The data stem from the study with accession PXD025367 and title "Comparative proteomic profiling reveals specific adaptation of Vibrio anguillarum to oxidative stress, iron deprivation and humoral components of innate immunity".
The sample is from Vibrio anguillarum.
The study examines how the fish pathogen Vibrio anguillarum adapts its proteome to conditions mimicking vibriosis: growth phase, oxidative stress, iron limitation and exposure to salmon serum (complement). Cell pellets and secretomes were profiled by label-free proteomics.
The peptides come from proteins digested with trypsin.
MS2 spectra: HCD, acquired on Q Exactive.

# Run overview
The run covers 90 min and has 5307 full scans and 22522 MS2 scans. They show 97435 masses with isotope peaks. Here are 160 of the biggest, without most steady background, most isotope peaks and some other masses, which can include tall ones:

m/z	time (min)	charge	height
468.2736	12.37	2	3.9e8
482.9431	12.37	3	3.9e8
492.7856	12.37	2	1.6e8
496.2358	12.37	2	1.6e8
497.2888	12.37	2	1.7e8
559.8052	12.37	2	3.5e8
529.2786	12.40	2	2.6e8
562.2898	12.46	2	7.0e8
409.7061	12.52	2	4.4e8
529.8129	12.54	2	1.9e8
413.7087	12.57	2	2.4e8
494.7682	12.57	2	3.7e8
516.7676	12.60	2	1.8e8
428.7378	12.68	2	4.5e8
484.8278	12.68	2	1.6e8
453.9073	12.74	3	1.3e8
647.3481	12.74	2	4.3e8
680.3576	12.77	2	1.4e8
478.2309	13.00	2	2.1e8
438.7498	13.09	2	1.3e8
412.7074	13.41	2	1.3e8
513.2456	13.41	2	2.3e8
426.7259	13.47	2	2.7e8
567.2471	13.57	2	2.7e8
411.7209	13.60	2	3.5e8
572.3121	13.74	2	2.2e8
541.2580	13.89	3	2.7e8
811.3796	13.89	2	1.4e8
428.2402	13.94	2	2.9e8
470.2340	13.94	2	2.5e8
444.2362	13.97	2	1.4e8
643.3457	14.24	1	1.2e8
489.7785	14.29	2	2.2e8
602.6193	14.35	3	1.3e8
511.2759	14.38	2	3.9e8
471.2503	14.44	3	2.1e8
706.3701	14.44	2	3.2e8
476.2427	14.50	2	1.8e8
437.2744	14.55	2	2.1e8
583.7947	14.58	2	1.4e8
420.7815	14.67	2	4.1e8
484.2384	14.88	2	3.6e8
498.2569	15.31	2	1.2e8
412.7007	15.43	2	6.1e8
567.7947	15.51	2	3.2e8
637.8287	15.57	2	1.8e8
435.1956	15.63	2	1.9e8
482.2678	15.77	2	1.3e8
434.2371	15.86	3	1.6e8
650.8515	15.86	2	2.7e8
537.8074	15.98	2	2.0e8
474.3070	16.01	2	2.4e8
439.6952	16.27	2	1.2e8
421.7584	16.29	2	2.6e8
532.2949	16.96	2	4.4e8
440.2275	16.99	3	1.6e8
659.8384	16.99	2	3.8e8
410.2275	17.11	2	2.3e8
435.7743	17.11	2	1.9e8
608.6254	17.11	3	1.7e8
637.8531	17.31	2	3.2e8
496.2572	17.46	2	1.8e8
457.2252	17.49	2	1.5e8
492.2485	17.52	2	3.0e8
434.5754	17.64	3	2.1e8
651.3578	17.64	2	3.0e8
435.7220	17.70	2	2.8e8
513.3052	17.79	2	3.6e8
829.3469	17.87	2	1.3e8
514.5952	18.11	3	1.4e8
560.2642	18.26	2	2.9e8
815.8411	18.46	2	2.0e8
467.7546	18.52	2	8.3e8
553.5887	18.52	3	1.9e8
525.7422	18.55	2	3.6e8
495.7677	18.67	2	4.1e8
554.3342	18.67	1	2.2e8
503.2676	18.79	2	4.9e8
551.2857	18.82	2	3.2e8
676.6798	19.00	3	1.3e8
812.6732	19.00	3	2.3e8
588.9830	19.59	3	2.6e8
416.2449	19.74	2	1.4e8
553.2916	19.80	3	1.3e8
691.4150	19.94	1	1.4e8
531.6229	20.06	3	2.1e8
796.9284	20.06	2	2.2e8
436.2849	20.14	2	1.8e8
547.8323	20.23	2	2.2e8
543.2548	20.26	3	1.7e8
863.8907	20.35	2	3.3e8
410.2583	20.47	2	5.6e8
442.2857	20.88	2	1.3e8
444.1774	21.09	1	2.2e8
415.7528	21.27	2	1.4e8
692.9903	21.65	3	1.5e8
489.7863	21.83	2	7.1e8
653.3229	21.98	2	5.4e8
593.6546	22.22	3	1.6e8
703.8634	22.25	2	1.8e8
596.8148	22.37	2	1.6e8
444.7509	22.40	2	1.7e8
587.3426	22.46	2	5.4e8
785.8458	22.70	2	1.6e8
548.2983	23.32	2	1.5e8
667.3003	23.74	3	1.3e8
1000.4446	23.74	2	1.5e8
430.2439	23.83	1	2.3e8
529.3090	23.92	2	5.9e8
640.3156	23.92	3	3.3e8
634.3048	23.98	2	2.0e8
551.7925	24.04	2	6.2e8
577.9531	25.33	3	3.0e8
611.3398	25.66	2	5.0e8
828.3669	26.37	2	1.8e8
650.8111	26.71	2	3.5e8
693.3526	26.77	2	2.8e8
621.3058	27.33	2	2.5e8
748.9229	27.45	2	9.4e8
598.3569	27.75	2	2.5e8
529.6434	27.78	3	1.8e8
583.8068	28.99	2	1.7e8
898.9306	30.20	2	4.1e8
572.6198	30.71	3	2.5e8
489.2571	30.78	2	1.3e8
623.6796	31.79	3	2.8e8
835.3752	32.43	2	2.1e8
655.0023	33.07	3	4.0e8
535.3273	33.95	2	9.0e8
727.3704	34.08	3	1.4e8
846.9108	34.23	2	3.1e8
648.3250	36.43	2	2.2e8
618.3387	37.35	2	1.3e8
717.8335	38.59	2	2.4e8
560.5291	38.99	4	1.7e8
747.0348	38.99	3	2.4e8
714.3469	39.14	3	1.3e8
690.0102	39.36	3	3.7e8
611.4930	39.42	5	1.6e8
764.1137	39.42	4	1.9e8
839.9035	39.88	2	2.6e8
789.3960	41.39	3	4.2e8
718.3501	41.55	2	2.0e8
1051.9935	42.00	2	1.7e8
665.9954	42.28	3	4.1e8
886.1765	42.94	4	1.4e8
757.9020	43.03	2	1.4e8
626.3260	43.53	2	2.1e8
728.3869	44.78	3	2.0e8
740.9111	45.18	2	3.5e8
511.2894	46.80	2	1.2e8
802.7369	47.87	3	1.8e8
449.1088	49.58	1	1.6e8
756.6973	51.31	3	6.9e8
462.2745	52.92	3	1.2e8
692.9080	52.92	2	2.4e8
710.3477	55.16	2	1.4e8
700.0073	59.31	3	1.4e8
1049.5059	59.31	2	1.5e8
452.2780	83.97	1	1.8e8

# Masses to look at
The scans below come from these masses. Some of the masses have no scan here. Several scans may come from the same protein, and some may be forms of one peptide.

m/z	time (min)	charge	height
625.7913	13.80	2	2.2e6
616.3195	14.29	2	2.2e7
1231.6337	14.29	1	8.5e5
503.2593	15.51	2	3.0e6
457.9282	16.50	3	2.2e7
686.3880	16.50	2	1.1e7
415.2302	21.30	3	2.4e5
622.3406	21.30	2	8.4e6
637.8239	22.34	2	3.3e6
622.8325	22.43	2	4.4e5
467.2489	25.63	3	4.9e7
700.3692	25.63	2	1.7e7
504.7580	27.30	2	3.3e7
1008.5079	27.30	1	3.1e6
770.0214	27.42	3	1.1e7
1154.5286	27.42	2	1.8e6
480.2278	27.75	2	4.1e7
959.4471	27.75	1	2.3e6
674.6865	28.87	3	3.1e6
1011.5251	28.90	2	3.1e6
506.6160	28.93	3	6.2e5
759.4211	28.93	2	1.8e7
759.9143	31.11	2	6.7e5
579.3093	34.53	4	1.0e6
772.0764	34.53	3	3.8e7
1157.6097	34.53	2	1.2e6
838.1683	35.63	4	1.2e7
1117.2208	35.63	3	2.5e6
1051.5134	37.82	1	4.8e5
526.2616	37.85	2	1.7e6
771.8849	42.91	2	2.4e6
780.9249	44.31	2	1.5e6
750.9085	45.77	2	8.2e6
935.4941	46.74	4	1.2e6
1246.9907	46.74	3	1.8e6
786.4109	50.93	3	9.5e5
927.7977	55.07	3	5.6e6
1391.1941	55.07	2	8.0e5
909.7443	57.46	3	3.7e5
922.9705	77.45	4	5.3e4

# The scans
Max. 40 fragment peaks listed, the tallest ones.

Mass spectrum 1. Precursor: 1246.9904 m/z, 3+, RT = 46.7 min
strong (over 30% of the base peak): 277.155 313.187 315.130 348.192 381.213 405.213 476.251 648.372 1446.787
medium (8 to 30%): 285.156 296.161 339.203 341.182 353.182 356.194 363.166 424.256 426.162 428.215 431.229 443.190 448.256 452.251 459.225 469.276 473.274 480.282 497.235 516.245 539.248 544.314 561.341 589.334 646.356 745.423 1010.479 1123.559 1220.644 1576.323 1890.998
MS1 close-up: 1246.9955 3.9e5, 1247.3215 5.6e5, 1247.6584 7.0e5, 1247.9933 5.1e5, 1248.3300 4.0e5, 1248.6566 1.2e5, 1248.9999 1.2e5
Assignments:
277.155	b2+
285.156	GVQ internal
296.161	y5-H2O++
313.187	LQA internal
315.130	QAD internal
356.194	GVQA internal
381.213	y3+
405.213	b3+
428.215	ADQI internal
443.190	QADQ internal
448.256	a4+
459.225	b4-NH3+
476.251	b4+
480.282	y4+
497.235	y9-NH3++
561.341	a5+
589.334	b5+
646.356	b6+
745.423	b7+
1010.479	y9+
1123.559	y10+
1446.787	y13+
Best hit: YLQALGVQADQISIVSYGEEKPLLLGQSEEVYAK (confidence 90%)

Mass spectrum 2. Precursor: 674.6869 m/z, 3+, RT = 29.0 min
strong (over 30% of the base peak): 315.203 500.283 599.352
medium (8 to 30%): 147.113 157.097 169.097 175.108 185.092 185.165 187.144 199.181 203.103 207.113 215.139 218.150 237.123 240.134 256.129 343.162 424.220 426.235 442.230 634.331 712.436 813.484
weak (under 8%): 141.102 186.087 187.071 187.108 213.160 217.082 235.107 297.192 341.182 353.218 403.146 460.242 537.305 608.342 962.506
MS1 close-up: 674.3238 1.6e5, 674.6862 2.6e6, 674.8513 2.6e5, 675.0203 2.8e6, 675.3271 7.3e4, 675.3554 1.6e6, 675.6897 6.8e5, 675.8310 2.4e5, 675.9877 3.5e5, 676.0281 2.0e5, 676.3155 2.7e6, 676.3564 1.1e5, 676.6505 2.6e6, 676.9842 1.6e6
Assignments:
141.102	PA-CO internal
147.113	y1+
157.097	VG internal
169.097	PA internal
175.108	a2+
185.092	b2-H2O+
185.165	VI-CO internal
186.087	GQ internal
187.071	GE internal
187.108	SV internal
187.144	TL-CO internal
203.103	b2+
207.113	AY-CO internal
213.160	VI internal
215.139	TL internal
217.082	TD internal
218.150	y2+
235.107	AY internal
256.129	b3-H2O+
297.192	y3-H2O+
315.203	y3+
343.162	b4-H2O+
403.146	TDGE internal
426.235	y4-NH3+
442.230	b5-H2O+
460.242	b5+
500.283	y5+
599.352	y6+
712.436	y7+
813.484	y8+
Best hit: TTASVIAYTDGETLVGQPAK (confidence 90%)

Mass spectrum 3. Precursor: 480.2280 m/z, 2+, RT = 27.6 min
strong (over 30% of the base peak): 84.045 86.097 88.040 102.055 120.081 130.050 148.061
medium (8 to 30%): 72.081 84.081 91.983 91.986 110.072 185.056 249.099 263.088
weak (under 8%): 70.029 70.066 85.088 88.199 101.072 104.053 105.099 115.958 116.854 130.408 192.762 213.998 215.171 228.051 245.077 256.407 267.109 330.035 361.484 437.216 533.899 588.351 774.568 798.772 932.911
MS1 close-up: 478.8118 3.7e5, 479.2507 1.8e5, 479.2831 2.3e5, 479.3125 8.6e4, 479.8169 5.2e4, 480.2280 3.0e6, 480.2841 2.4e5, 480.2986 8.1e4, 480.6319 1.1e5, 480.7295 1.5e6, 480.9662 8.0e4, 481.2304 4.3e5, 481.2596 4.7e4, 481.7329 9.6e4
Assignments:
84.045	immonium E-H2O
86.097	immonium L/I
88.040	immonium D
102.055	a1+
110.072	immonium H
120.081	immonium F
130.050	y1-H2O+
148.061	y1+
245.077	y2-H2O+
249.099	b2-H2O+
263.088	y2+
267.109	b2+
437.216	b4+
Best hit: EHLGLFDE (confidence 98%)

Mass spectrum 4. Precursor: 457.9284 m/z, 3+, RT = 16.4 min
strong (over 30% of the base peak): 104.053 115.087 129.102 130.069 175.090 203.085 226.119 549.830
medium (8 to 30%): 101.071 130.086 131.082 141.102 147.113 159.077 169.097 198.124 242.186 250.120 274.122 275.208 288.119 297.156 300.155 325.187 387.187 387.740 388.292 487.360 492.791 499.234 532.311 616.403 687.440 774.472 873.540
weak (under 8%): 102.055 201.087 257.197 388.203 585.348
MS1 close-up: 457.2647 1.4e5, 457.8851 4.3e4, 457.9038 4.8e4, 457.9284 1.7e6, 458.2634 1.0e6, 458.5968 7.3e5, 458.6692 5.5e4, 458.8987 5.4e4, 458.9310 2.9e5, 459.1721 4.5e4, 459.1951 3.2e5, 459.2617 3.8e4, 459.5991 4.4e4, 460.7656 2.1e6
Assignments:
101.071	immonium Q
102.055	immonium E
104.053	immonium M
129.102	y1-H2O+
130.086	y1-NH3+
131.082	SA-CO internal
141.102	AP-CO internal
147.113	y1+
159.077	SA internal
169.097	AP internal
175.090	a2+
198.124	PQ-CO internal
201.087	AE internal
203.085	b2+
226.119	PQ internal
242.186	LK internal
257.197	y2-H2O+
274.122	b3+
275.208	y2+
288.119	SAE internal
297.156	APQ internal
300.155	AEV internal
325.187	PQV internal
387.187	VSAE internal
387.740	y7++
388.292	y3+
487.360	y4+
492.791	y9-NH3++
499.234	b5+
549.830	y10++
585.348	y11++
616.403	y5+
687.440	y6+
774.472	y7+
873.540	y8+
Best hit: MAAPQVSAEVLKK (confidence 99%)

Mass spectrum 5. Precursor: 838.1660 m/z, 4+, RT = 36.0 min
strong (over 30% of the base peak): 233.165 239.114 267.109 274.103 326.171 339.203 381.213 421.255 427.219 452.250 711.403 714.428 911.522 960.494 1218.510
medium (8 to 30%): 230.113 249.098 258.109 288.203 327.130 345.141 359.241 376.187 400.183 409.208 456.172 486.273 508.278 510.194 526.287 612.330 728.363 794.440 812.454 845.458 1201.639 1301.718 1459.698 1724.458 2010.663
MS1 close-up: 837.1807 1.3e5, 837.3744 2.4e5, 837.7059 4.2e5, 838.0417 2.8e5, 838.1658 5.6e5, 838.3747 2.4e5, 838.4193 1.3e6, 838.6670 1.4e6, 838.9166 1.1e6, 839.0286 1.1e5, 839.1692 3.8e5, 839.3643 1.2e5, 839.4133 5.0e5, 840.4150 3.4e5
Assignments:
326.171	PVE internal
339.203	PQI internal
376.187	FID internal
381.213	y3+
427.219	PVET internal
452.250	y4+
486.273	PQIF internal
510.194	DQEH internal
526.287	PVETV internal
711.403	b7+
728.363	y6+
794.440	b8-H2O+
812.454	b8+
911.522	b9+
1218.510	y11+
Best hit: TVGKPVETVPQIFIDQEHIGGC(+57.02)TDFEAYAK (confidence 60%)

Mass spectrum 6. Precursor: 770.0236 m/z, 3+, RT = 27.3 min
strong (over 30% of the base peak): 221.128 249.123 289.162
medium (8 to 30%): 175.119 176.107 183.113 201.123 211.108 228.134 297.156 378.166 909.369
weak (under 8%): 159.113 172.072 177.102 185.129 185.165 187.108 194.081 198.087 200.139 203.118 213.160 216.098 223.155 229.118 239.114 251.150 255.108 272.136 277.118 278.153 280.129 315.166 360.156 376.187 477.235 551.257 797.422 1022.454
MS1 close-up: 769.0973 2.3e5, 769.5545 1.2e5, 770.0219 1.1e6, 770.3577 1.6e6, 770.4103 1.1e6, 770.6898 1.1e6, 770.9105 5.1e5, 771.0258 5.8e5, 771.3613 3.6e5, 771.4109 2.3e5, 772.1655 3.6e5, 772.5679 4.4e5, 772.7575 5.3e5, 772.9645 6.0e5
Assignments:
172.072	NG internal
175.119	y1+
185.129	LA internal
185.165	VL-CO internal
198.087	TN-H2O internal
201.123	EV-CO internal
211.108	EV-H2O internal
213.160	VL internal
216.098	TN internal
221.128	a2+
223.155	HL-CO internal
228.134	LGG internal
229.118	EV internal
239.114	TH internal
249.123	b2+
251.150	HL internal
272.136	y2-NH3+
277.118	FE internal
289.162	y2+
360.156	b3-H2O+
376.187	FEV internal
378.166	b3+
477.235	b4+
551.257	y4+
909.369	y8+
1022.454	y9+
Best hit: TFEVLATNGDTHLGGEDFDNR (confidence 90%)

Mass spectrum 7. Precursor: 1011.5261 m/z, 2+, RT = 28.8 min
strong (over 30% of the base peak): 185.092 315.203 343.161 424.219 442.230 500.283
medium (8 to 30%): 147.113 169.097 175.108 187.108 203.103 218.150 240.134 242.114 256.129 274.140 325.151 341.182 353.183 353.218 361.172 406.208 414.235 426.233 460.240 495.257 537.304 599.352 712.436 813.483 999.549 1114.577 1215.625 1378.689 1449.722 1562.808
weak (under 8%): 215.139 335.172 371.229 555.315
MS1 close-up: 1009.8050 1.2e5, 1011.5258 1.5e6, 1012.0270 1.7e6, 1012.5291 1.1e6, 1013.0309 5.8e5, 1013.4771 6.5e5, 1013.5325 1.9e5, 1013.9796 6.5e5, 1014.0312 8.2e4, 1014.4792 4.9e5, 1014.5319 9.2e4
Same neutral mass as scan 2, at another charge and at about the same time. The peaks in common include scan 2's b5+, y1+, y2+, y3+, y5+, y6+, y7+ and y8+.
Assignments:
147.113	y1+
169.097	PA internal
175.108	a2+
185.092	b2-H2O+
187.108	SV internal
203.103	b2+
215.139	TL internal
218.150	y2+
256.129	b3-H2O+
274.140	b3+
315.203	y3+
343.161	b4-H2O+
361.172	b4+
371.229	ASVI internal
426.233	y4-NH3+
442.230	b5-H2O+
460.240	b5+
500.283	y5+
555.315	b6-H2O+
599.352	y6+
712.436	y7+
813.483	y8+
999.549	y10+
1114.577	y11+
1215.625	y12+
1378.689	y13+
1449.722	y14+
1562.808	y15+
Best hit: TTASVIAYTDGETLVGQPAK (confidence 99%)

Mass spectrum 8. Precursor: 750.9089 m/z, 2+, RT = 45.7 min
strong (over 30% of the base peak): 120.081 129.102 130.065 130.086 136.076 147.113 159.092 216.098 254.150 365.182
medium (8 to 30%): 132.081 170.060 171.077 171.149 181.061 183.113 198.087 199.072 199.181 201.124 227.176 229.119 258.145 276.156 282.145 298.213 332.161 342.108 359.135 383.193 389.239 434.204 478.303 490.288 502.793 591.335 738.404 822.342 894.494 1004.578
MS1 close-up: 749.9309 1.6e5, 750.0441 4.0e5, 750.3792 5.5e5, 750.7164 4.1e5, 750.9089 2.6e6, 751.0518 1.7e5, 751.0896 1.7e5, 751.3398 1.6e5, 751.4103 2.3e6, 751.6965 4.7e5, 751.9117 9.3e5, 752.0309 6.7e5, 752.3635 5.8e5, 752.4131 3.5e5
Assignments:
120.081	immonium F
129.102	y1-H2O+
130.086	y1-NH3+
147.113	y1+
254.150	a3+
282.145	b3+
365.182	b4-H2O+
383.193	b4+
478.303	y4+
502.793	y9++
1004.578	y9+
Best hit: (-17.03)-QAVTNPTNTLFAIK (confidence 90%)

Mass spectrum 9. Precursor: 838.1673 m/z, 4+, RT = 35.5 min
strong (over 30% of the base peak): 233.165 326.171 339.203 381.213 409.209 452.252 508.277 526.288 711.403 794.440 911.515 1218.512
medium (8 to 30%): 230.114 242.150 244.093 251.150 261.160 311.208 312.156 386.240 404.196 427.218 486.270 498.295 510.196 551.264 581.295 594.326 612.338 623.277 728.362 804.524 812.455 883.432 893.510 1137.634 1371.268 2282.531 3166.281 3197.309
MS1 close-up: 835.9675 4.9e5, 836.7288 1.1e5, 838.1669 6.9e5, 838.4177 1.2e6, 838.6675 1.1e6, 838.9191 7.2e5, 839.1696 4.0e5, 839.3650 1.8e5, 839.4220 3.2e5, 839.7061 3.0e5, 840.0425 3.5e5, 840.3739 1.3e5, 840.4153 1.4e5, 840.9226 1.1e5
Assignments:
242.150	b5++
326.171	PVE internal
339.203	PQI internal
381.213	y3+
386.240	b4+
427.218	PVET internal
452.252	y4+
486.270	PQIF internal
510.196	DQEH internal
526.288	PVETV internal
581.295	y5+
711.403	b7+
728.362	y6+
794.440	b8-H2O+
812.455	b8+
893.510	b9-H2O+
911.515	b9+
1218.512	y11+
Best hit: TVGKPVETVPQIFIDQEHIGGC(+57.02)TDFEAYAK (confidence 85%)

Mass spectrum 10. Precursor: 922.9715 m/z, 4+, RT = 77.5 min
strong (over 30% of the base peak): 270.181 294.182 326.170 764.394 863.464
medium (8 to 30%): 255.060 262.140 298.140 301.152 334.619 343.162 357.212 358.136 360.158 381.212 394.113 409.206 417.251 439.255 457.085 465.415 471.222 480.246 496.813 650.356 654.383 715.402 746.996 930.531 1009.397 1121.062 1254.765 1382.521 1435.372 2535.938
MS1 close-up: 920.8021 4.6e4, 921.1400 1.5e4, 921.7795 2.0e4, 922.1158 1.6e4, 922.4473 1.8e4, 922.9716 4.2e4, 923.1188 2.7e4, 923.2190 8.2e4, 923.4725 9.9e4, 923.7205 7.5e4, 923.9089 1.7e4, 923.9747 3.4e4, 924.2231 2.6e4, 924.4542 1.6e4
Assignments:
294.182	y2+
326.170	PDI internal
343.162	LDN internal
358.136	NEN internal
360.158	PDF internal
439.255	PDIL internal
471.222	NENL internal
650.356	y5+
654.383	b6+
715.402	PDILYI internal
764.394	y6+
863.464	y7+
930.531	b8+
Best hit: SKPDILYIPDFIDDHLIDEMLDNIVNENLFK (confidence 60%)

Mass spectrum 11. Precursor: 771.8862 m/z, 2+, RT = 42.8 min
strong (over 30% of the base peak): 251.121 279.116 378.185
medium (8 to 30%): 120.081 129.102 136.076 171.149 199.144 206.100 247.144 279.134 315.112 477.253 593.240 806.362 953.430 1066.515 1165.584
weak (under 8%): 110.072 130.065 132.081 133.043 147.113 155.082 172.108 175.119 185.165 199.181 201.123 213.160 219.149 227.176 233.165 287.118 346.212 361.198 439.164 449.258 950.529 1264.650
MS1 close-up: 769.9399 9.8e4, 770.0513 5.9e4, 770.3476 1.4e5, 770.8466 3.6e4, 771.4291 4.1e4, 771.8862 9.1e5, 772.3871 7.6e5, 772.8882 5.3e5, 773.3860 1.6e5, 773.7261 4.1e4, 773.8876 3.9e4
Assignments:
120.081	immonium F
133.043	immonium C(cam)
136.076	immonium Y
155.082	PG internal
171.149	VV-CO internal
185.165	VI-CO internal
199.144	VV internal
213.160	VI internal
219.149	FV-CO internal
247.144	FV internal
251.121	a2+
279.116	b2+
279.134	y2+
315.112	PGC(+57.02) internal
346.212	FVV internal
361.198	FGR internal
378.185	b3+
439.164	y3+
449.258	a4+
477.253	b4+
593.240	y5+
806.362	y7+
950.529	b8+
953.430	y8+
1066.515	y9+
1165.584	y10+
Best hit: MFVVIFGRPGC(+57.02)PY (confidence 99%)

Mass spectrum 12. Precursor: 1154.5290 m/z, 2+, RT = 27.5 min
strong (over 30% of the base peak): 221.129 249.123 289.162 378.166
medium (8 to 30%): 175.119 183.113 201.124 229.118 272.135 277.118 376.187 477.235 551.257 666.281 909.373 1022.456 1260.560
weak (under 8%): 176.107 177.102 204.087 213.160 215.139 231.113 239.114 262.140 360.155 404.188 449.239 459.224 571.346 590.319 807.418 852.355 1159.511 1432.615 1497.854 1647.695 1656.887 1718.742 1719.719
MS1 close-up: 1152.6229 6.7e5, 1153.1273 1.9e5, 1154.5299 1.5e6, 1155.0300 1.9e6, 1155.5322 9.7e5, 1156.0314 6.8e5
The same neutral mass as scan 6, at another charge and at about the same time. Recurring here: that scan's b2+, b3+, b4+, y1+, y2+, y4+, y8+ and y9+.
Assignments:
175.119	y1+
201.124	EV-CO internal
213.160	VL internal
221.129	a2+
229.118	EV internal
231.113	b2-H2O+
239.114	TH internal
249.123	b2+
272.135	y2-NH3+
277.118	FE internal
289.162	y2+
360.155	b3-H2O+
376.187	FEV internal
378.166	b3+
404.188	y3+
449.239	a4+
459.224	b4-H2O+
477.235	b4+
551.257	y4+
590.319	b5+
666.281	y5+
852.355	y7+
909.373	y8+
1022.456	y9+
1159.511	y10+
1260.560	y11+
1432.615	y13+
1647.695	y15+
1718.742	y16+
Best hit: TFEVLATNGDTHLGGEDFDNR (confidence 99%)

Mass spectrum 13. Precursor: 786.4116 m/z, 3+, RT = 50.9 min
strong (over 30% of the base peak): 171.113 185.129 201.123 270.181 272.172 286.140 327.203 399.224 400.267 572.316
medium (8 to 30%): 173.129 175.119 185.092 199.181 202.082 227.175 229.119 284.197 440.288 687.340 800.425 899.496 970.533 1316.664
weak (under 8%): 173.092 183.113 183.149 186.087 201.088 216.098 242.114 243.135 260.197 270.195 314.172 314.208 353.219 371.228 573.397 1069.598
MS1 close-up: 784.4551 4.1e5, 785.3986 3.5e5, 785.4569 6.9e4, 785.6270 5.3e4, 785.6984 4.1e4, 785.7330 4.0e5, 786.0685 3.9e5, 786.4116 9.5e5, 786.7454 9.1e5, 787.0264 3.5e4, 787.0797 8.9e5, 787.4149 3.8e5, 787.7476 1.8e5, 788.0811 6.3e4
Assignments:
171.113	IG internal
175.119	y1+
201.123	ID-CO internal
202.082	NS internal
216.098	TN internal
229.119	ID internal
270.181	b2+
272.172	y2+
284.197	IGI internal
286.140	GID internal
327.203	b3+
399.224	IGID internal
400.267	y3+
440.288	b4+
572.316	y5+
687.340	y6+
800.425	y7+
899.496	y8+
970.533	y9+
1069.598	y10+
1316.664	y12+
Best hit: (+43.01)-IIGIDLGTTNSC(+57.02)VAVLDGDKPR (confidence 85%)

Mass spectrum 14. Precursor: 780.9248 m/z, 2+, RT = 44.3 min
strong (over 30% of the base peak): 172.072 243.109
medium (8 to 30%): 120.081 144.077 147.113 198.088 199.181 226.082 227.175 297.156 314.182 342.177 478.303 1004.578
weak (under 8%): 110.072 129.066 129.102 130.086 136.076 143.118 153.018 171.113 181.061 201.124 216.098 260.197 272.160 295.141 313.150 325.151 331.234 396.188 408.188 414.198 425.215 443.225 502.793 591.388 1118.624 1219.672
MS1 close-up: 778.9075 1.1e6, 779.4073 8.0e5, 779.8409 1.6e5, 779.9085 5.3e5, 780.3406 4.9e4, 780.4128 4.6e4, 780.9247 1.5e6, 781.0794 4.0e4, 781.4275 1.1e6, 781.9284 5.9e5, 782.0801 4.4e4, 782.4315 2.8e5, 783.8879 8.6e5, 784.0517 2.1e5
Against scan 8, this peptide measures about 60.03 Da heavier. Shared peaks include that scan's y1+, y4+, y9+ and y9++. Moved by the same mass: that scan's b3+ to 342.177, b4+ to 443.225.
Assignments:
120.081	immonium F
129.102	y1-H2O+
130.086	y1-NH3+
143.118	AV-CO internal
144.077	a1+
147.113	y1+
171.113	AV internal
172.072	b1+
198.088	TN-H2O internal
201.124	VT internal
216.098	TN internal
226.082	b2-NH3+
243.109	b2+
260.197	y2+
272.160	AVT internal
295.141	TNP-H2O internal
313.150	TNP internal
314.182	a3+
325.151	b3-NH3+
331.234	y3+
342.177	b3+
414.198	TNPT internal
425.215	b4-H2O+
443.225	b4+
478.303	y4+
502.793	y9++
591.388	y5+
1004.578	y9+
1118.624	y10+
1219.672	y11+
Best hit: (+43.01)-QAVTNPTNTLFAIK (confidence 90%)

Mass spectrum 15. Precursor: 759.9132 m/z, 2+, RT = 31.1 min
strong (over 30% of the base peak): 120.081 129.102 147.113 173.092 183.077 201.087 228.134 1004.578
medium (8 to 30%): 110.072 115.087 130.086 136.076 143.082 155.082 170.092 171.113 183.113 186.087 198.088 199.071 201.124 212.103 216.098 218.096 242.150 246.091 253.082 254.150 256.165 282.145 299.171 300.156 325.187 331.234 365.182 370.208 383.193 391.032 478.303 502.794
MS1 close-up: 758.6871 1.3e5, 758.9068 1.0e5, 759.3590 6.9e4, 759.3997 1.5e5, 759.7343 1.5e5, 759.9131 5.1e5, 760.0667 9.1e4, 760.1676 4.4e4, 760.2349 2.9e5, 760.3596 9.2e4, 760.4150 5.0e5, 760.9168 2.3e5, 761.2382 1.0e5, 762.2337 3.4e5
Relative to scan 8, the neutral mass is about 18.01 Da heavier. Recurring here: that scan's y1+, y4+, y9+ and y9++. Shifted by that mass: that scan's b3+ to 300.156.
Assignments:
120.081	immonium F
129.102	y1-H2O+
130.086	y1-NH3+
147.113	y1+
171.113	AV internal
173.092	a2+
183.077	b2-H2O+
183.113	VT-H2O internal
198.088	TN-H2O internal
201.087	b2+
201.124	VT internal
212.103	NP internal
216.098	TN internal
282.145	b3-H2O+
300.156	b3+
331.234	y3+
383.193	b4-H2O+
478.303	y4+
502.794	y9++
1004.578	y9+
Best hit: Q(+0.98)AVTNPTNTLFAIK (confidence 90%)

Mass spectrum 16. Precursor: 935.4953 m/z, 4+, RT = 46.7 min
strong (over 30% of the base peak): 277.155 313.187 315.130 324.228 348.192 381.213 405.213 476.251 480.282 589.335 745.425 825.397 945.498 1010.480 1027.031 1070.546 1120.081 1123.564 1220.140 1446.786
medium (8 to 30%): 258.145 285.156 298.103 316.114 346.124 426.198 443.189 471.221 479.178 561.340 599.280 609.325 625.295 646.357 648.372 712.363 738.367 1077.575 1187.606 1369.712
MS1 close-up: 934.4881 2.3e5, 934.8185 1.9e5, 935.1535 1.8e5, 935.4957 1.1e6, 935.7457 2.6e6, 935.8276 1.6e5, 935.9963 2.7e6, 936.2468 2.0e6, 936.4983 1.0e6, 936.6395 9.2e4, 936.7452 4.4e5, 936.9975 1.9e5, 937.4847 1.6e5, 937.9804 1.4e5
Same neutral mass as scan 1, at another charge and at about the same time. Recurring here: that scan's b5+, b6+, b7+, y3+, y4+, y9+, y10+ and y13+.
Assignments:
258.145	EK internal
277.155	b2+
285.156	GVQ internal
298.103	GEE-H2O internal
313.187	LQA internal
315.130	QAD internal
316.114	GEE internal
324.228	PLL internal
346.124	SEE internal
381.213	y3+
405.213	b3+
443.189	QADQ internal
476.251	b4+
479.178	YGEE internal
480.282	y4+
561.340	a5+
589.335	b5+
609.325	y5+
646.357	b6+
738.367	y6+
745.425	b7+
825.397	y7+
945.498	y17++
1010.480	y9+
1027.031	y18++
1070.546	y19++
1120.081	y20++
1123.564	y10+
1187.606	b11+
1220.140	y22++
1369.712	b13-H2O+
1446.786	y13+
Best hit: YLQALGVQADQISIVSYGEEKPLLLGQSEEVYAK (confidence 99%)

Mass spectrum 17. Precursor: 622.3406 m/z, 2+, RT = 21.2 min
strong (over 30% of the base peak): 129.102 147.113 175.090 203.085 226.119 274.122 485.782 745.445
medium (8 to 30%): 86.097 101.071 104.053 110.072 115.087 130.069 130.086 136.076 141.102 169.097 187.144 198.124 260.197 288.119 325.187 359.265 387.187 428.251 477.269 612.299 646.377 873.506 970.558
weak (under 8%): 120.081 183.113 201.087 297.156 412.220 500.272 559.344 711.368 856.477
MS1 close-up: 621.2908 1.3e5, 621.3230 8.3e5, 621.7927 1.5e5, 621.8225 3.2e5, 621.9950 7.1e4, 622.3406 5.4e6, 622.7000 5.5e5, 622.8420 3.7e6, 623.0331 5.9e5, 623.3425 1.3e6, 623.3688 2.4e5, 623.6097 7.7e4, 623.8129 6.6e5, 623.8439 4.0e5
Against scan 4, this peptide measures about 128.10 Da lighter. The peaks in common include scan 4's b2+, b3+ and y1+. Shifted by that mass: that scan's y3+ to 260.197 (y2+ here), y4+ to 359.265 (y3+ here), y6+ to 559.344 (y5+ here), y7+ to 646.377 (y6+ here), y8+ to 745.445 (y7+ here).
Assignments:
86.097	immonium L/I
101.071	immonium Q
104.053	immonium M
129.102	y1-H2O+
130.086	y1-NH3+
141.102	AP-CO internal
147.113	y1+
169.097	AP internal
175.090	a2+
198.124	PQ-CO internal
201.087	AE internal
203.085	b2+
226.119	PQ internal
260.197	y2+
274.122	b3+
288.119	SAE internal
297.156	APQ internal
325.187	PQV internal
359.265	y3+
387.187	VSAE internal
412.220	PQVS internal
428.251	y8-H2O++
477.269	y9-NH3++
485.782	y9++
559.344	y5+
612.299	PQVSAE internal
646.377	y6+
745.445	y7+
856.477	y8-NH3+
873.506	y8+
970.558	y9+
Best hit: MAAPQVSAEVLK (confidence 99%)

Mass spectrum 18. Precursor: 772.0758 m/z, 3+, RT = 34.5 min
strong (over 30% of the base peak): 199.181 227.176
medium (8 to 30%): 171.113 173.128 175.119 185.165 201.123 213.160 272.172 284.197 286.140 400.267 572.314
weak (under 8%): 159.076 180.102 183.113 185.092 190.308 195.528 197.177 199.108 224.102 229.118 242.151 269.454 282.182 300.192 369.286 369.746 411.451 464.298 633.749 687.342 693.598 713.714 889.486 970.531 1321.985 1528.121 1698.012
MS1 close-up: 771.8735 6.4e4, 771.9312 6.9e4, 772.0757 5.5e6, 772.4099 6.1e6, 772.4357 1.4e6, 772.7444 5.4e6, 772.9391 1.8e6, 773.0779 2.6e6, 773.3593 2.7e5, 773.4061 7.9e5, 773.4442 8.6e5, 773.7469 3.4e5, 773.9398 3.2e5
Against scan 13, the neutral mass is about 43.01 Da lighter. The peaks in common include scan 13's y1+, y2+, y3+, y5+, y6+ and y9+. Shifted by that mass: scan 13's b2+ to 227.176, b3+ to 284.197.
Assignments:
159.076	GT internal
171.113	IG internal
175.119	y1+
185.165	VL-CO internal
199.181	a2+
201.123	ID-CO internal
213.160	VL internal
227.176	b2+
229.118	ID internal
272.172	y2+
284.197	b3+
286.140	GID internal
400.267	y3+
572.314	y5+
687.342	y6+
970.531	y9+
Best hit: IIGIDLGTTNSC(+57.02)VAVLDGDKPR (confidence 90%)

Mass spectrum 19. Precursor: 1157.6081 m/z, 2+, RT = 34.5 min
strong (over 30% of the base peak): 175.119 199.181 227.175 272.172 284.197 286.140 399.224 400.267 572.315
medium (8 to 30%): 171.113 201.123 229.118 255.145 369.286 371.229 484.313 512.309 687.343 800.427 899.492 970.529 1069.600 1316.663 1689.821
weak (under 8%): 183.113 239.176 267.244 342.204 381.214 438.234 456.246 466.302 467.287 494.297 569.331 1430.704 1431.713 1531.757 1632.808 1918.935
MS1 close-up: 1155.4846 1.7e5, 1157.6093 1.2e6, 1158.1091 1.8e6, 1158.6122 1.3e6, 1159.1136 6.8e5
Same neutral mass as scan 18, in a different charge state and at about the same time. The peaks in common include scan 18's b2+, b3+, y1+, y2+, y3+, y5+, y6+ and y9+.
Assignments:
171.113	IG internal
175.119	y1+
199.181	a2+
201.123	ID-CO internal
227.175	b2+
229.118	ID internal
255.145	y2-NH3+
272.172	y2+
284.197	b3+
286.140	GID internal
342.204	IDL internal
399.224	IGID internal
400.267	y3+
484.313	a5+
494.297	b5-H2O+
512.309	b5+
572.315	y5+
687.343	y6+
800.427	y7+
899.492	y8+
970.529	y9+
1069.600	y10+
1316.663	y12+
1430.704	y13+
1431.713	y13+ 13C
1531.757	y14+
1632.808	y15+
1689.821	y16+
Best hit: IIGIDLGTTNSC(+57.02)VAVLDGDKPR (confidence 98%)

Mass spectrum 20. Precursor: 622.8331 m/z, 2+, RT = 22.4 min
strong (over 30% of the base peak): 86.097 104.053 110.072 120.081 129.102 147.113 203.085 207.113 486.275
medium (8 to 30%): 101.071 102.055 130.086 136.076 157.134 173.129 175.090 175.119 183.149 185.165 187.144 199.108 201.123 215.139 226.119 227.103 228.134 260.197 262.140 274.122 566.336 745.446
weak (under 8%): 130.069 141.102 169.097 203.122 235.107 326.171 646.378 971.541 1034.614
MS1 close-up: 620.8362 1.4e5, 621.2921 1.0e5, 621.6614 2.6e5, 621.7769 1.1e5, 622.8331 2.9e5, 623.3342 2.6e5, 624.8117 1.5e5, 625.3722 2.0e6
Compared with scan 17, this peptide measures about 0.98 Da heavier. Recurring here: scan 17's b2+, b3+, y1+, y2+, y6+ and y7+. Moved by the same mass, divided by the ion's charge: scan 17's y9+ to 971.541, y9++ to 486.275.
Assignments:
86.097	immonium L/I
102.055	immonium E
104.053	immonium M
129.102	y1-H2O+
130.086	y1-NH3+
141.102	AP-CO internal
147.113	y1+
169.097	AP internal
175.090	a2+
199.108	PQ(+0.98)-CO internal
203.085	b2+
227.103	PQ(+0.98) internal
260.197	y2+
274.122	b3+
326.171	PQ(+0.98)V internal
486.275	y9++
646.378	y6+
745.446	y7+
971.541	y9+
Best hit: MAAPQ(+0.98)VSAEVLK (confidence 95%)

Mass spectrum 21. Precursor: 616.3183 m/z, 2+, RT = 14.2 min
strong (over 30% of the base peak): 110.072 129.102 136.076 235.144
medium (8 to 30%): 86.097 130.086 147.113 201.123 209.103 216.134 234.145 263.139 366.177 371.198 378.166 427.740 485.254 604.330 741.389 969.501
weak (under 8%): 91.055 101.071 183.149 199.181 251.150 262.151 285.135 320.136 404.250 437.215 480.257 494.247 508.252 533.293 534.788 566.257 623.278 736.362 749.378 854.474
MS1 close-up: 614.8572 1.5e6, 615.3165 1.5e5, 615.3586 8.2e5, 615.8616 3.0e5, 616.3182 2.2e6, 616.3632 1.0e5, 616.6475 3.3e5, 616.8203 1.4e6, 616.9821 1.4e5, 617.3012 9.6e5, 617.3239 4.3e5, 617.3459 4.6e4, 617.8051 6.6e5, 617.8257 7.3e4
Assignments:
86.097	immonium L/I
110.072	immonium H
129.102	y1-H2O+
130.086	y1-NH3+
136.076	immonium Y
147.113	y1+
201.123	IS internal
209.103	HA internal
216.134	y2-H2O+
234.145	y2+
235.144	a2+
251.150	IH internal
263.139	b2+
366.177	DIH internal
371.198	y7++
378.166	b3+
404.250	y4+
427.740	y8++
437.215	DIHA internal
485.254	y9++
533.293	y5+
534.788	y10++
604.330	y6+
741.389	y7+
854.474	y8+
969.501	y9+
Best hit: YVDIHAEGISK (confidence 99%)

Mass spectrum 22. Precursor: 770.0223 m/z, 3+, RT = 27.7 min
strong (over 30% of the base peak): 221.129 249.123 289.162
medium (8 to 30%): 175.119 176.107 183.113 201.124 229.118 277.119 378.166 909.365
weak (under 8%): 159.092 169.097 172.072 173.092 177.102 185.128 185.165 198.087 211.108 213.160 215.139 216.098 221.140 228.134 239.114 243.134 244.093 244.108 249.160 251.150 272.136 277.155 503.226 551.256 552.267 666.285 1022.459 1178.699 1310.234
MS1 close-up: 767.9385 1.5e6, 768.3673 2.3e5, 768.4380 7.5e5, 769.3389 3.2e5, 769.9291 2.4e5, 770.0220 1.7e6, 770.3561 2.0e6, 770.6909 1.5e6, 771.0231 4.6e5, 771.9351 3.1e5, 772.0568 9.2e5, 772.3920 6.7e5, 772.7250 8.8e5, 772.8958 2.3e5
The same neutral mass as scan 12, in a different charge state and at about the same time. Recurring here: that scan's b2+, b3+, y1+, y2+, y4+, y5+, y8+ and y9+.
Assignments:
172.072	NG internal
173.092	AT internal
175.119	y1+
185.128	LA internal
185.165	VL-CO internal
198.087	TN-H2O internal
201.124	EV-CO internal
211.108	EV-H2O internal
213.160	VL internal
216.098	TN internal
221.129	a2+
228.134	LGG internal
229.118	EV internal
239.114	TH internal
244.093	GGE internal
249.123	b2+
251.150	HL internal
272.136	y2-NH3+
277.119	FE internal
289.162	y2+
378.166	b3+
551.256	y4+
666.285	y5+
909.365	y8+
1022.459	y9+
Best hit: TFEVLATNGDTHLGGEDFDNR (confidence 90%)

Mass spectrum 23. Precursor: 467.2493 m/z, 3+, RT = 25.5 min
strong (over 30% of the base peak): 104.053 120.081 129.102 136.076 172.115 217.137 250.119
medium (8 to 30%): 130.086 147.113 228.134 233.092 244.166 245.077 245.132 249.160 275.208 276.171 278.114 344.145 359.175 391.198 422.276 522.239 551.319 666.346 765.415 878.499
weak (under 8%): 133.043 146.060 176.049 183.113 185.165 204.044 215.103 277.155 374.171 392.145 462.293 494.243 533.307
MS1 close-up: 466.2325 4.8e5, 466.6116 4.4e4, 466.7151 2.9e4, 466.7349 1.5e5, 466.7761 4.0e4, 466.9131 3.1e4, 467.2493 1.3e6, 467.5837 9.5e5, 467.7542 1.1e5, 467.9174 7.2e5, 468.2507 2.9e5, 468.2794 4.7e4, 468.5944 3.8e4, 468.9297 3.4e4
Assignments:
104.053	immonium M
120.081	immonium F
129.102	y1-H2O+
130.086	y1-NH3+
136.076	immonium Y
147.113	y1+
215.103	VD internal
217.137	a2+
228.134	IN internal
245.077	DE internal
245.132	b2+
249.160	YL-CO internal
250.119	NY-CO internal
275.208	y2+
276.171	FK internal
277.155	YL internal
278.114	NY internal
344.145	VDE internal
359.175	b3+
391.198	INY internal
392.145	DEF internal
422.276	y3+
494.243	a4+
522.239	b4+
533.307	y4-H2O+
551.319	y4+
666.346	y5+
765.415	y6+
878.499	y7+
Best hit: MINYLVDEFKK (confidence 99%)

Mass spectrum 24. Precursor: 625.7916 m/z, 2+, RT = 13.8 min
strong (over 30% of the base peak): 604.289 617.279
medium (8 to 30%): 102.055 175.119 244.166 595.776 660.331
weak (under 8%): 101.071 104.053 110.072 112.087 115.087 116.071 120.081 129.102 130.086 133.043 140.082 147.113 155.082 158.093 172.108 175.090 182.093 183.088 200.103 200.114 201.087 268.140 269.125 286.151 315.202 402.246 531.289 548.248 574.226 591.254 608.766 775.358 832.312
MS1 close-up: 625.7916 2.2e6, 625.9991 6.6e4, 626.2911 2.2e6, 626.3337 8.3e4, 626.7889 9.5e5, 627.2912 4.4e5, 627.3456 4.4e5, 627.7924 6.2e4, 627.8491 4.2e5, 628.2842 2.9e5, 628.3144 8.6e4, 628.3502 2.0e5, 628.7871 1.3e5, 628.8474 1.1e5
Assignments:
101.071	immonium Q
102.055	immonium E
112.087	immonium R-NH3
120.081	immonium F
158.093	y1-NH3+
175.119	y1+
200.114	b1+
286.151	y2-NH3+
402.246	y3+
531.289	y4+
574.226	b4-NH3+
591.254	b4+
617.279	precursor-NH3++
660.331	y5+
775.358	y6+
832.312	b6-NH3+
Best hit: (+43.01)-RFEDEEVQR (confidence 90%)

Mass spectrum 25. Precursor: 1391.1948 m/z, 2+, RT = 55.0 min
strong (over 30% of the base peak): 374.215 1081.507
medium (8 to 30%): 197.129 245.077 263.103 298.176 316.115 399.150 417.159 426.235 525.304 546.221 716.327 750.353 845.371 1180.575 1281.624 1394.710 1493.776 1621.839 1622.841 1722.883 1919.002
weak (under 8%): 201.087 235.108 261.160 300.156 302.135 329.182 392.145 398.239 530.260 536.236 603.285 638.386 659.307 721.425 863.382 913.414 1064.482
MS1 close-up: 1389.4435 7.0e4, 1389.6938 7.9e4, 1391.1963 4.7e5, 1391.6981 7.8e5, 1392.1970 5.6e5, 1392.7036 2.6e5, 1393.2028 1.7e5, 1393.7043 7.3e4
Assignments:
197.129	PV internal
201.087	AE internal
235.108	AY internal
245.077	ED internal
261.160	FL internal
263.103	DF internal
298.176	PVT internal
300.156	LGE internal
302.135	b3+
316.115	AED internal
329.182	VTGA internal
374.215	y3+
392.145	EDF internal
399.150	b4-H2O+
417.159	b4+
426.235	PVTGA internal
525.304	PVTGAV internal
546.221	b5-H2O+
603.285	y5+
659.307	b6-H2O+
716.327	b7-H2O+
750.353	y6+
845.371	b8-H2O+
863.382	b8+
913.414	y7+
1064.482	y9-NH3+
1081.507	y9+
1180.575	y10+
1281.624	y11+
1394.710	y12+
1493.776	y13+
1621.839	y15+
1622.841	y15+ 13C
1722.883	y16+
1919.002	y18+
Best hit: TAEDFLGEPVTGAVITVPAYFNDAQR (confidence 99%)

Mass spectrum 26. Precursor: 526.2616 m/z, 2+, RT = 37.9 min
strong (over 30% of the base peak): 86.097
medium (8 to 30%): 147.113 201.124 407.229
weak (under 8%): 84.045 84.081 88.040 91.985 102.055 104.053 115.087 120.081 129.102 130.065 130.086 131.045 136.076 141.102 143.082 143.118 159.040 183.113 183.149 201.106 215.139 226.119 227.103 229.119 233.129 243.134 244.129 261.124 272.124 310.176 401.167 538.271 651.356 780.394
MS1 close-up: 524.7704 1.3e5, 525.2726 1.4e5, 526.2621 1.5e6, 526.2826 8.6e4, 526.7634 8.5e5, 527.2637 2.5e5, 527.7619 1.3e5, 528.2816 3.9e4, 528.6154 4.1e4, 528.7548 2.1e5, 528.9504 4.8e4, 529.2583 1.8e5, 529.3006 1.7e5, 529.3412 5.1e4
Assignments:
84.045	immonium E-H2O
84.081	immonium K-NH3
86.097	immonium L/I
88.040	immonium D
102.055	immonium E
104.053	immonium M
129.102	y1-H2O+
130.086	y1-NH3+
131.045	a1+
136.076	immonium Y
147.113	y1+
159.040	b1+
215.139	IE-CO internal
243.134	IE internal
244.129	a2+
261.124	y4-NH3++
272.124	b2+
310.176	y2+
401.167	b3+
407.229	y3+
538.271	y4+
651.356	y5+
780.394	y6+
Best hit: (+43.01)-DIEIMPYK (confidence 90%)

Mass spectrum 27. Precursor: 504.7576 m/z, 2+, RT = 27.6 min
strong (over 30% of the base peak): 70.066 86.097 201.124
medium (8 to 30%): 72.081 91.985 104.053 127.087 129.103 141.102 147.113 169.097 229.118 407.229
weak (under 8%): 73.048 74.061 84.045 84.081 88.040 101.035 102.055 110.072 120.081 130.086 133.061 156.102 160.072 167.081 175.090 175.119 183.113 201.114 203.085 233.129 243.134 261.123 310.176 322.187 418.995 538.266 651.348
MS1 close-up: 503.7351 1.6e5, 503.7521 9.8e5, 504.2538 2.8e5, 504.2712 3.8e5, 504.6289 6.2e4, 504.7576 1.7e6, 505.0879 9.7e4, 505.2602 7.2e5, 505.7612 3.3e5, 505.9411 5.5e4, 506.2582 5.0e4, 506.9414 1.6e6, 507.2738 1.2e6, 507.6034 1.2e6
Relative to scan 26, the neutral mass is about 43.01 Da lighter. Shared peaks include that scan's y1+, y2+, y3+, y4+ and y5+. Shifted by that mass: that scan's b2+ to 229.118.
Assignments:
70.066	immonium P
84.045	immonium E-H2O
84.081	immonium K-NH3
86.097	immonium L/I
88.040	a1+
102.055	immonium E
104.053	immonium M
129.103	y1-H2O+
130.086	y1-NH3+
147.113	y1+
201.124	a2+
229.118	b2+
243.134	IE internal
261.123	y4-NH3++
310.176	y2+
407.229	y3+
538.266	y4+
651.348	y5+
Best hit: DIEIMPYK (confidence 99%)

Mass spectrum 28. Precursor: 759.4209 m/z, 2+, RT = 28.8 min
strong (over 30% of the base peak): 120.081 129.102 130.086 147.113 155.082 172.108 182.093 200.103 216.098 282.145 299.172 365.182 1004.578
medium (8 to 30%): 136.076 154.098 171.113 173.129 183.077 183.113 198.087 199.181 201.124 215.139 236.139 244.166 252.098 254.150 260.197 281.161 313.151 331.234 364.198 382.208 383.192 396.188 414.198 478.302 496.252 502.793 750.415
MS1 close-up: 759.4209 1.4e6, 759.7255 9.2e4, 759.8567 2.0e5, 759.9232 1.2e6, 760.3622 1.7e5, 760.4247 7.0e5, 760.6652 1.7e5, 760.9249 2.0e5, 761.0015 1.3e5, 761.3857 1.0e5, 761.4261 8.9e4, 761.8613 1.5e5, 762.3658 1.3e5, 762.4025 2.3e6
Compared with scan 15, this peptide measures about 0.98 Da lighter. Recurring here: scan 15's y1+, y3+, y4+, y9+ and y9++. Shifted by that mass: scan 15's b2+ to 200.103, b3+ to 299.172.
Assignments:
120.081	immonium F
129.102	y1-H2O+
130.086	y1-NH3+
147.113	y1+
171.113	AV internal
172.108	a2+
173.129	VT-CO internal
182.093	b2-H2O+
183.077	b2-NH3+
183.113	VT-H2O internal
198.087	TN-H2O internal
200.103	b2+
201.124	VT internal
215.139	TL internal
216.098	TN internal
260.197	y2+
281.161	b3-H2O+
282.145	b3-NH3+
299.172	b3+
313.151	TNP internal
331.234	y3+
382.208	b4-H2O+
383.192	b4-NH3+
414.198	TNPT internal
478.302	y4+
496.252	b5-H2O+
502.793	y9++
750.415	precursor-H2O++
1004.578	y9+
Best hit: QAVTNPTNTLFAIK (confidence 99%)

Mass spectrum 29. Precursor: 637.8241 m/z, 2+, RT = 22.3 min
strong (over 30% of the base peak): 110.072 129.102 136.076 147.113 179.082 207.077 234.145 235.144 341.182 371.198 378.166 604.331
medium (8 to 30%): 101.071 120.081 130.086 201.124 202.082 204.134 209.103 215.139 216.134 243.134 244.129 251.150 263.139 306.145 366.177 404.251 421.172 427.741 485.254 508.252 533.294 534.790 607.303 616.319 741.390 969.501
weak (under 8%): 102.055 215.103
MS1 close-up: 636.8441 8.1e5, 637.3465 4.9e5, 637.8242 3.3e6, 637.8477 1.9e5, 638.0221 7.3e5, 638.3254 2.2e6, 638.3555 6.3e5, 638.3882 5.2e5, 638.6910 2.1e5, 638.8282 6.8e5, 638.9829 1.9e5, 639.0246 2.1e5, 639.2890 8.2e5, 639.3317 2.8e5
Compared with scan 21, the neutral mass is about 43.01 Da heavier. The peaks in common include that scan's y5+, y6+, y7+, y7++, y8++, y9+, y9++ and y10++. Shifted by that mass: scan 21's b2+ to 306.145, b3+ to 421.172.
Assignments:
102.055	immonium E
110.072	immonium H
129.102	y1-H2O+
130.086	y1-NH3+
136.076	immonium Y
147.113	y1+
179.082	a1+
201.124	IS internal
207.077	b1+
209.103	HA internal
215.103	VD internal
216.134	y2-H2O+
234.145	y2+
251.150	IH internal
306.145	b2+
366.177	DIH internal
371.198	y7++
404.251	y4+
421.172	b3+
427.741	y8++
485.254	y9++
533.294	y5+
534.790	y10++
604.331	y6+
741.390	y7+
969.501	y9+
Best hit: (+43.01)-YVDIHAEGISK (confidence 90%)

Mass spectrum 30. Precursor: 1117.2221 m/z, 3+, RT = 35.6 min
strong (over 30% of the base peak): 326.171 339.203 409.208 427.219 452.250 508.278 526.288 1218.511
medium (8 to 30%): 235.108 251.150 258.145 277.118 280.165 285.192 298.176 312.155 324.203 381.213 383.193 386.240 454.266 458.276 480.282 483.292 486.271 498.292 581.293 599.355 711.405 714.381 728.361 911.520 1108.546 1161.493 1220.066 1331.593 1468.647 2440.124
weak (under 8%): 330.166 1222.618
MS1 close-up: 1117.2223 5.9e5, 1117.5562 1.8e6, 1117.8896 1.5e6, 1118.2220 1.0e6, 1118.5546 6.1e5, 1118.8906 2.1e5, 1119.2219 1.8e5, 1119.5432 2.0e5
The same neutral mass as scan 9, at another charge and at about the same time. Recurring here: that scan's b4+, b7+, b9+, y3+, y4+, y5+, y6+ and y11+.
Assignments:
258.145	b3+
280.165	TVP-H2O internal
285.192	VGK internal
298.176	TVP internal
312.155	VET-H2O internal
326.171	PVE internal
330.166	VET internal
339.203	PQI internal
381.213	y3+
386.240	b4+
427.219	PVET internal
452.250	y4+
454.266	KPVE internal
483.292	b5+
486.271	PQIF internal
526.288	PVETV internal
581.293	y5+
599.355	PQIFI internal
711.405	b7+
714.381	PQIFID internal
728.361	y6+
911.520	b9+
1161.493	y10+
1218.511	y11+
1220.066	y21++
1331.593	y12+
1468.647	y13+
Best hit: TVGKPVETVPQIFIDQEHIGGC(+57.02)TDFEAYAK (confidence 90%)

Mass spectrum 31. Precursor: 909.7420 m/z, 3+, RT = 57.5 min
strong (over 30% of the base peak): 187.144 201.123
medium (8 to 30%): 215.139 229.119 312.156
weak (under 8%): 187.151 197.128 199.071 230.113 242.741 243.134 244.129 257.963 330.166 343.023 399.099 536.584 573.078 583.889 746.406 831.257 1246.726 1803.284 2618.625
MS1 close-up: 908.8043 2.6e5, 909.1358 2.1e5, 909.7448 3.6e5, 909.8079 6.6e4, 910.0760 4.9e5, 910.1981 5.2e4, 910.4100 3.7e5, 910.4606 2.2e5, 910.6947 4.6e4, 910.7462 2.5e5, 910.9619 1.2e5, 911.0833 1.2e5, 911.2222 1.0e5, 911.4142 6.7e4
Assignments: nothing assigned
Best hit: unidentified

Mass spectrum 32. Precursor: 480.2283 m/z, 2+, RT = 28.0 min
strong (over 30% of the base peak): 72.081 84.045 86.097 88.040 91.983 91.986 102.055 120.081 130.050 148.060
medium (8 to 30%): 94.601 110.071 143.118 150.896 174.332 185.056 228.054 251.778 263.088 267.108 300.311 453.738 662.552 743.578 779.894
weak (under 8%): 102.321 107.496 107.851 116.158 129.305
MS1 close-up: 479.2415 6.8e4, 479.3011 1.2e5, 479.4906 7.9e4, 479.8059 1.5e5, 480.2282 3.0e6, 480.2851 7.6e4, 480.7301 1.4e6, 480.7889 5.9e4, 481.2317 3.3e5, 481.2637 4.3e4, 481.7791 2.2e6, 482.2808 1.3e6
The same precursor as scan 3 and at about the same time. Shared peaks include that scan's b2+, y1+ and y2+.
Assignments:
84.045	immonium E-H2O
86.097	immonium L/I
88.040	immonium D
102.055	a1+
110.071	immonium H
120.081	immonium F
130.050	y1-H2O+
148.060	y1+
263.088	y2+
267.108	b2+
Best hit: EHLGLFDE (confidence 85%)

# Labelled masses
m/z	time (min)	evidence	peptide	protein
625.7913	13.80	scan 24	(+43.01)-RFEDEEVQR	dnaK
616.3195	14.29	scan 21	YVDIHAEGISK	GrxA family glutaredoxin (A0A191W342)
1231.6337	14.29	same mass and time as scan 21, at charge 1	YVDIHAEGISK	GrxA family glutaredoxin (A0A191W342)
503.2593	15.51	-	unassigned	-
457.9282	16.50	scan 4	MAAPQVSAEVLKK	dnaK
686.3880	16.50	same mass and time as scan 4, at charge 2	MAAPQVSAEVLKK	dnaK
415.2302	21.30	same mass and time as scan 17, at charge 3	MAAPQVSAEVLK	dnaK
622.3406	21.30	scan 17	MAAPQVSAEVLK	dnaK
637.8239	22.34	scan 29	(+43.01)-YVDIHAEGISK	GrxA family glutaredoxin (A0A191W342)
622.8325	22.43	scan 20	MAAPQ(+0.98)VSAEVLK	dnaK
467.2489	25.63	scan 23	MINYLVDEFKK	dnaK
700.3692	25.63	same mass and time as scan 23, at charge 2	MINYLVDEFKK	dnaK
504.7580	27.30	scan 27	DIEIMPYK	dnaK
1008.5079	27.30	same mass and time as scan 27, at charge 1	DIEIMPYK	dnaK
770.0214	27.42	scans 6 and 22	TFEVLATNGDTHLGGEDFDNR	dnaK
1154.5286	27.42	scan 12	TFEVLATNGDTHLGGEDFDNR	dnaK
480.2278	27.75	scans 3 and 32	EHLGLFDE	GrxA family glutaredoxin (A0A191W342)
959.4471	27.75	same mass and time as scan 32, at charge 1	EHLGLFDE	GrxA family glutaredoxin (A0A191W342)
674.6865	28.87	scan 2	TTASVIAYTDGETLVGQPAK	dnaK
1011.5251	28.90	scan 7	TTASVIAYTDGETLVGQPAK	dnaK
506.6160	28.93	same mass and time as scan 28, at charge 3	QAVTNPTNTLFAIK	dnaK
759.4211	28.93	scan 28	QAVTNPTNTLFAIK	dnaK
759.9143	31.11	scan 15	Q(+0.98)AVTNPTNTLFAIK	dnaK
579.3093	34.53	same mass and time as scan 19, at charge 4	IIGIDLGTTNSC(+57.02)VAVLDGDKPR	dnaK
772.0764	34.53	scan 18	IIGIDLGTTNSC(+57.02)VAVLDGDKPR	dnaK
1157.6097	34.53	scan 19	IIGIDLGTTNSC(+57.02)VAVLDGDKPR	dnaK
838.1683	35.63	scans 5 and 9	TVGKPVETVPQIFIDQEHIGGC(+57.02)TDFEAYAK	GrxA family glutaredoxin (A0A191W342)
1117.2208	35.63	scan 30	TVGKPVETVPQIFIDQEHIGGC(+57.02)TDFEAYAK	GrxA family glutaredoxin (A0A191W342)
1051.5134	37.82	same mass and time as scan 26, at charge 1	(+43.01)-DIEIMPYK	dnaK
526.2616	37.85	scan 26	(+43.01)-DIEIMPYK	dnaK
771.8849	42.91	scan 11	MFVVIFGRPGC(+57.02)PY	GrxA family glutaredoxin (A0A191W342)
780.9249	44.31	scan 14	(+43.01)-QAVTNPTNTLFAIK	dnaK
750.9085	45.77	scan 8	(-17.03)-QAVTNPTNTLFAIK	dnaK
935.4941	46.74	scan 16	YLQALGVQADQISIVSYGEEKPLLLGQSEEVYAK	pal
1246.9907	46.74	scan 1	YLQALGVQADQISIVSYGEEKPLLLGQSEEVYAK	pal
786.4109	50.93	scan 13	(+43.01)-IIGIDLGTTNSC(+57.02)VAVLDGDKPR	dnaK
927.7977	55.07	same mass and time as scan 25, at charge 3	TAEDFLGEPVTGAVITVPAYFNDAQR	dnaK
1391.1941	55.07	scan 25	TAEDFLGEPVTGAVITVPAYFNDAQR	dnaK
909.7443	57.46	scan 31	unassigned	-
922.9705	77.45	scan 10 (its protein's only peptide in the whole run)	SKPDILYIPDFIDDHLIDEMLDNIVNENLFK (uncertain)	Thymidylate kinase (A0A1Y0NYM7), if the peptide is right (rests on one peptide)

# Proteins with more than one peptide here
- Scans 2, 4, 6, 7, 8, 12, 13, 14, 15, 17, 18, 19, 20, 22, 23, 24, 25, 26, 27 and 28: 10 peptides of Chaperone protein DnaK (dnaK, A0A191W292). These scans cover residues 4-25, 35-54, 56-69, 75-91, 109-121, 125-150 and 214-245 of its 635 residues.
- Scans 3, 9, 11, 21, 29, 30 and 32: 4 peptides of GrxA family glutaredoxin (DYL72_13725, A0A191W342). These scans cover residues 1-13, 35-45 and 51-88 of its 88 residues. Scan 5 may belong here too.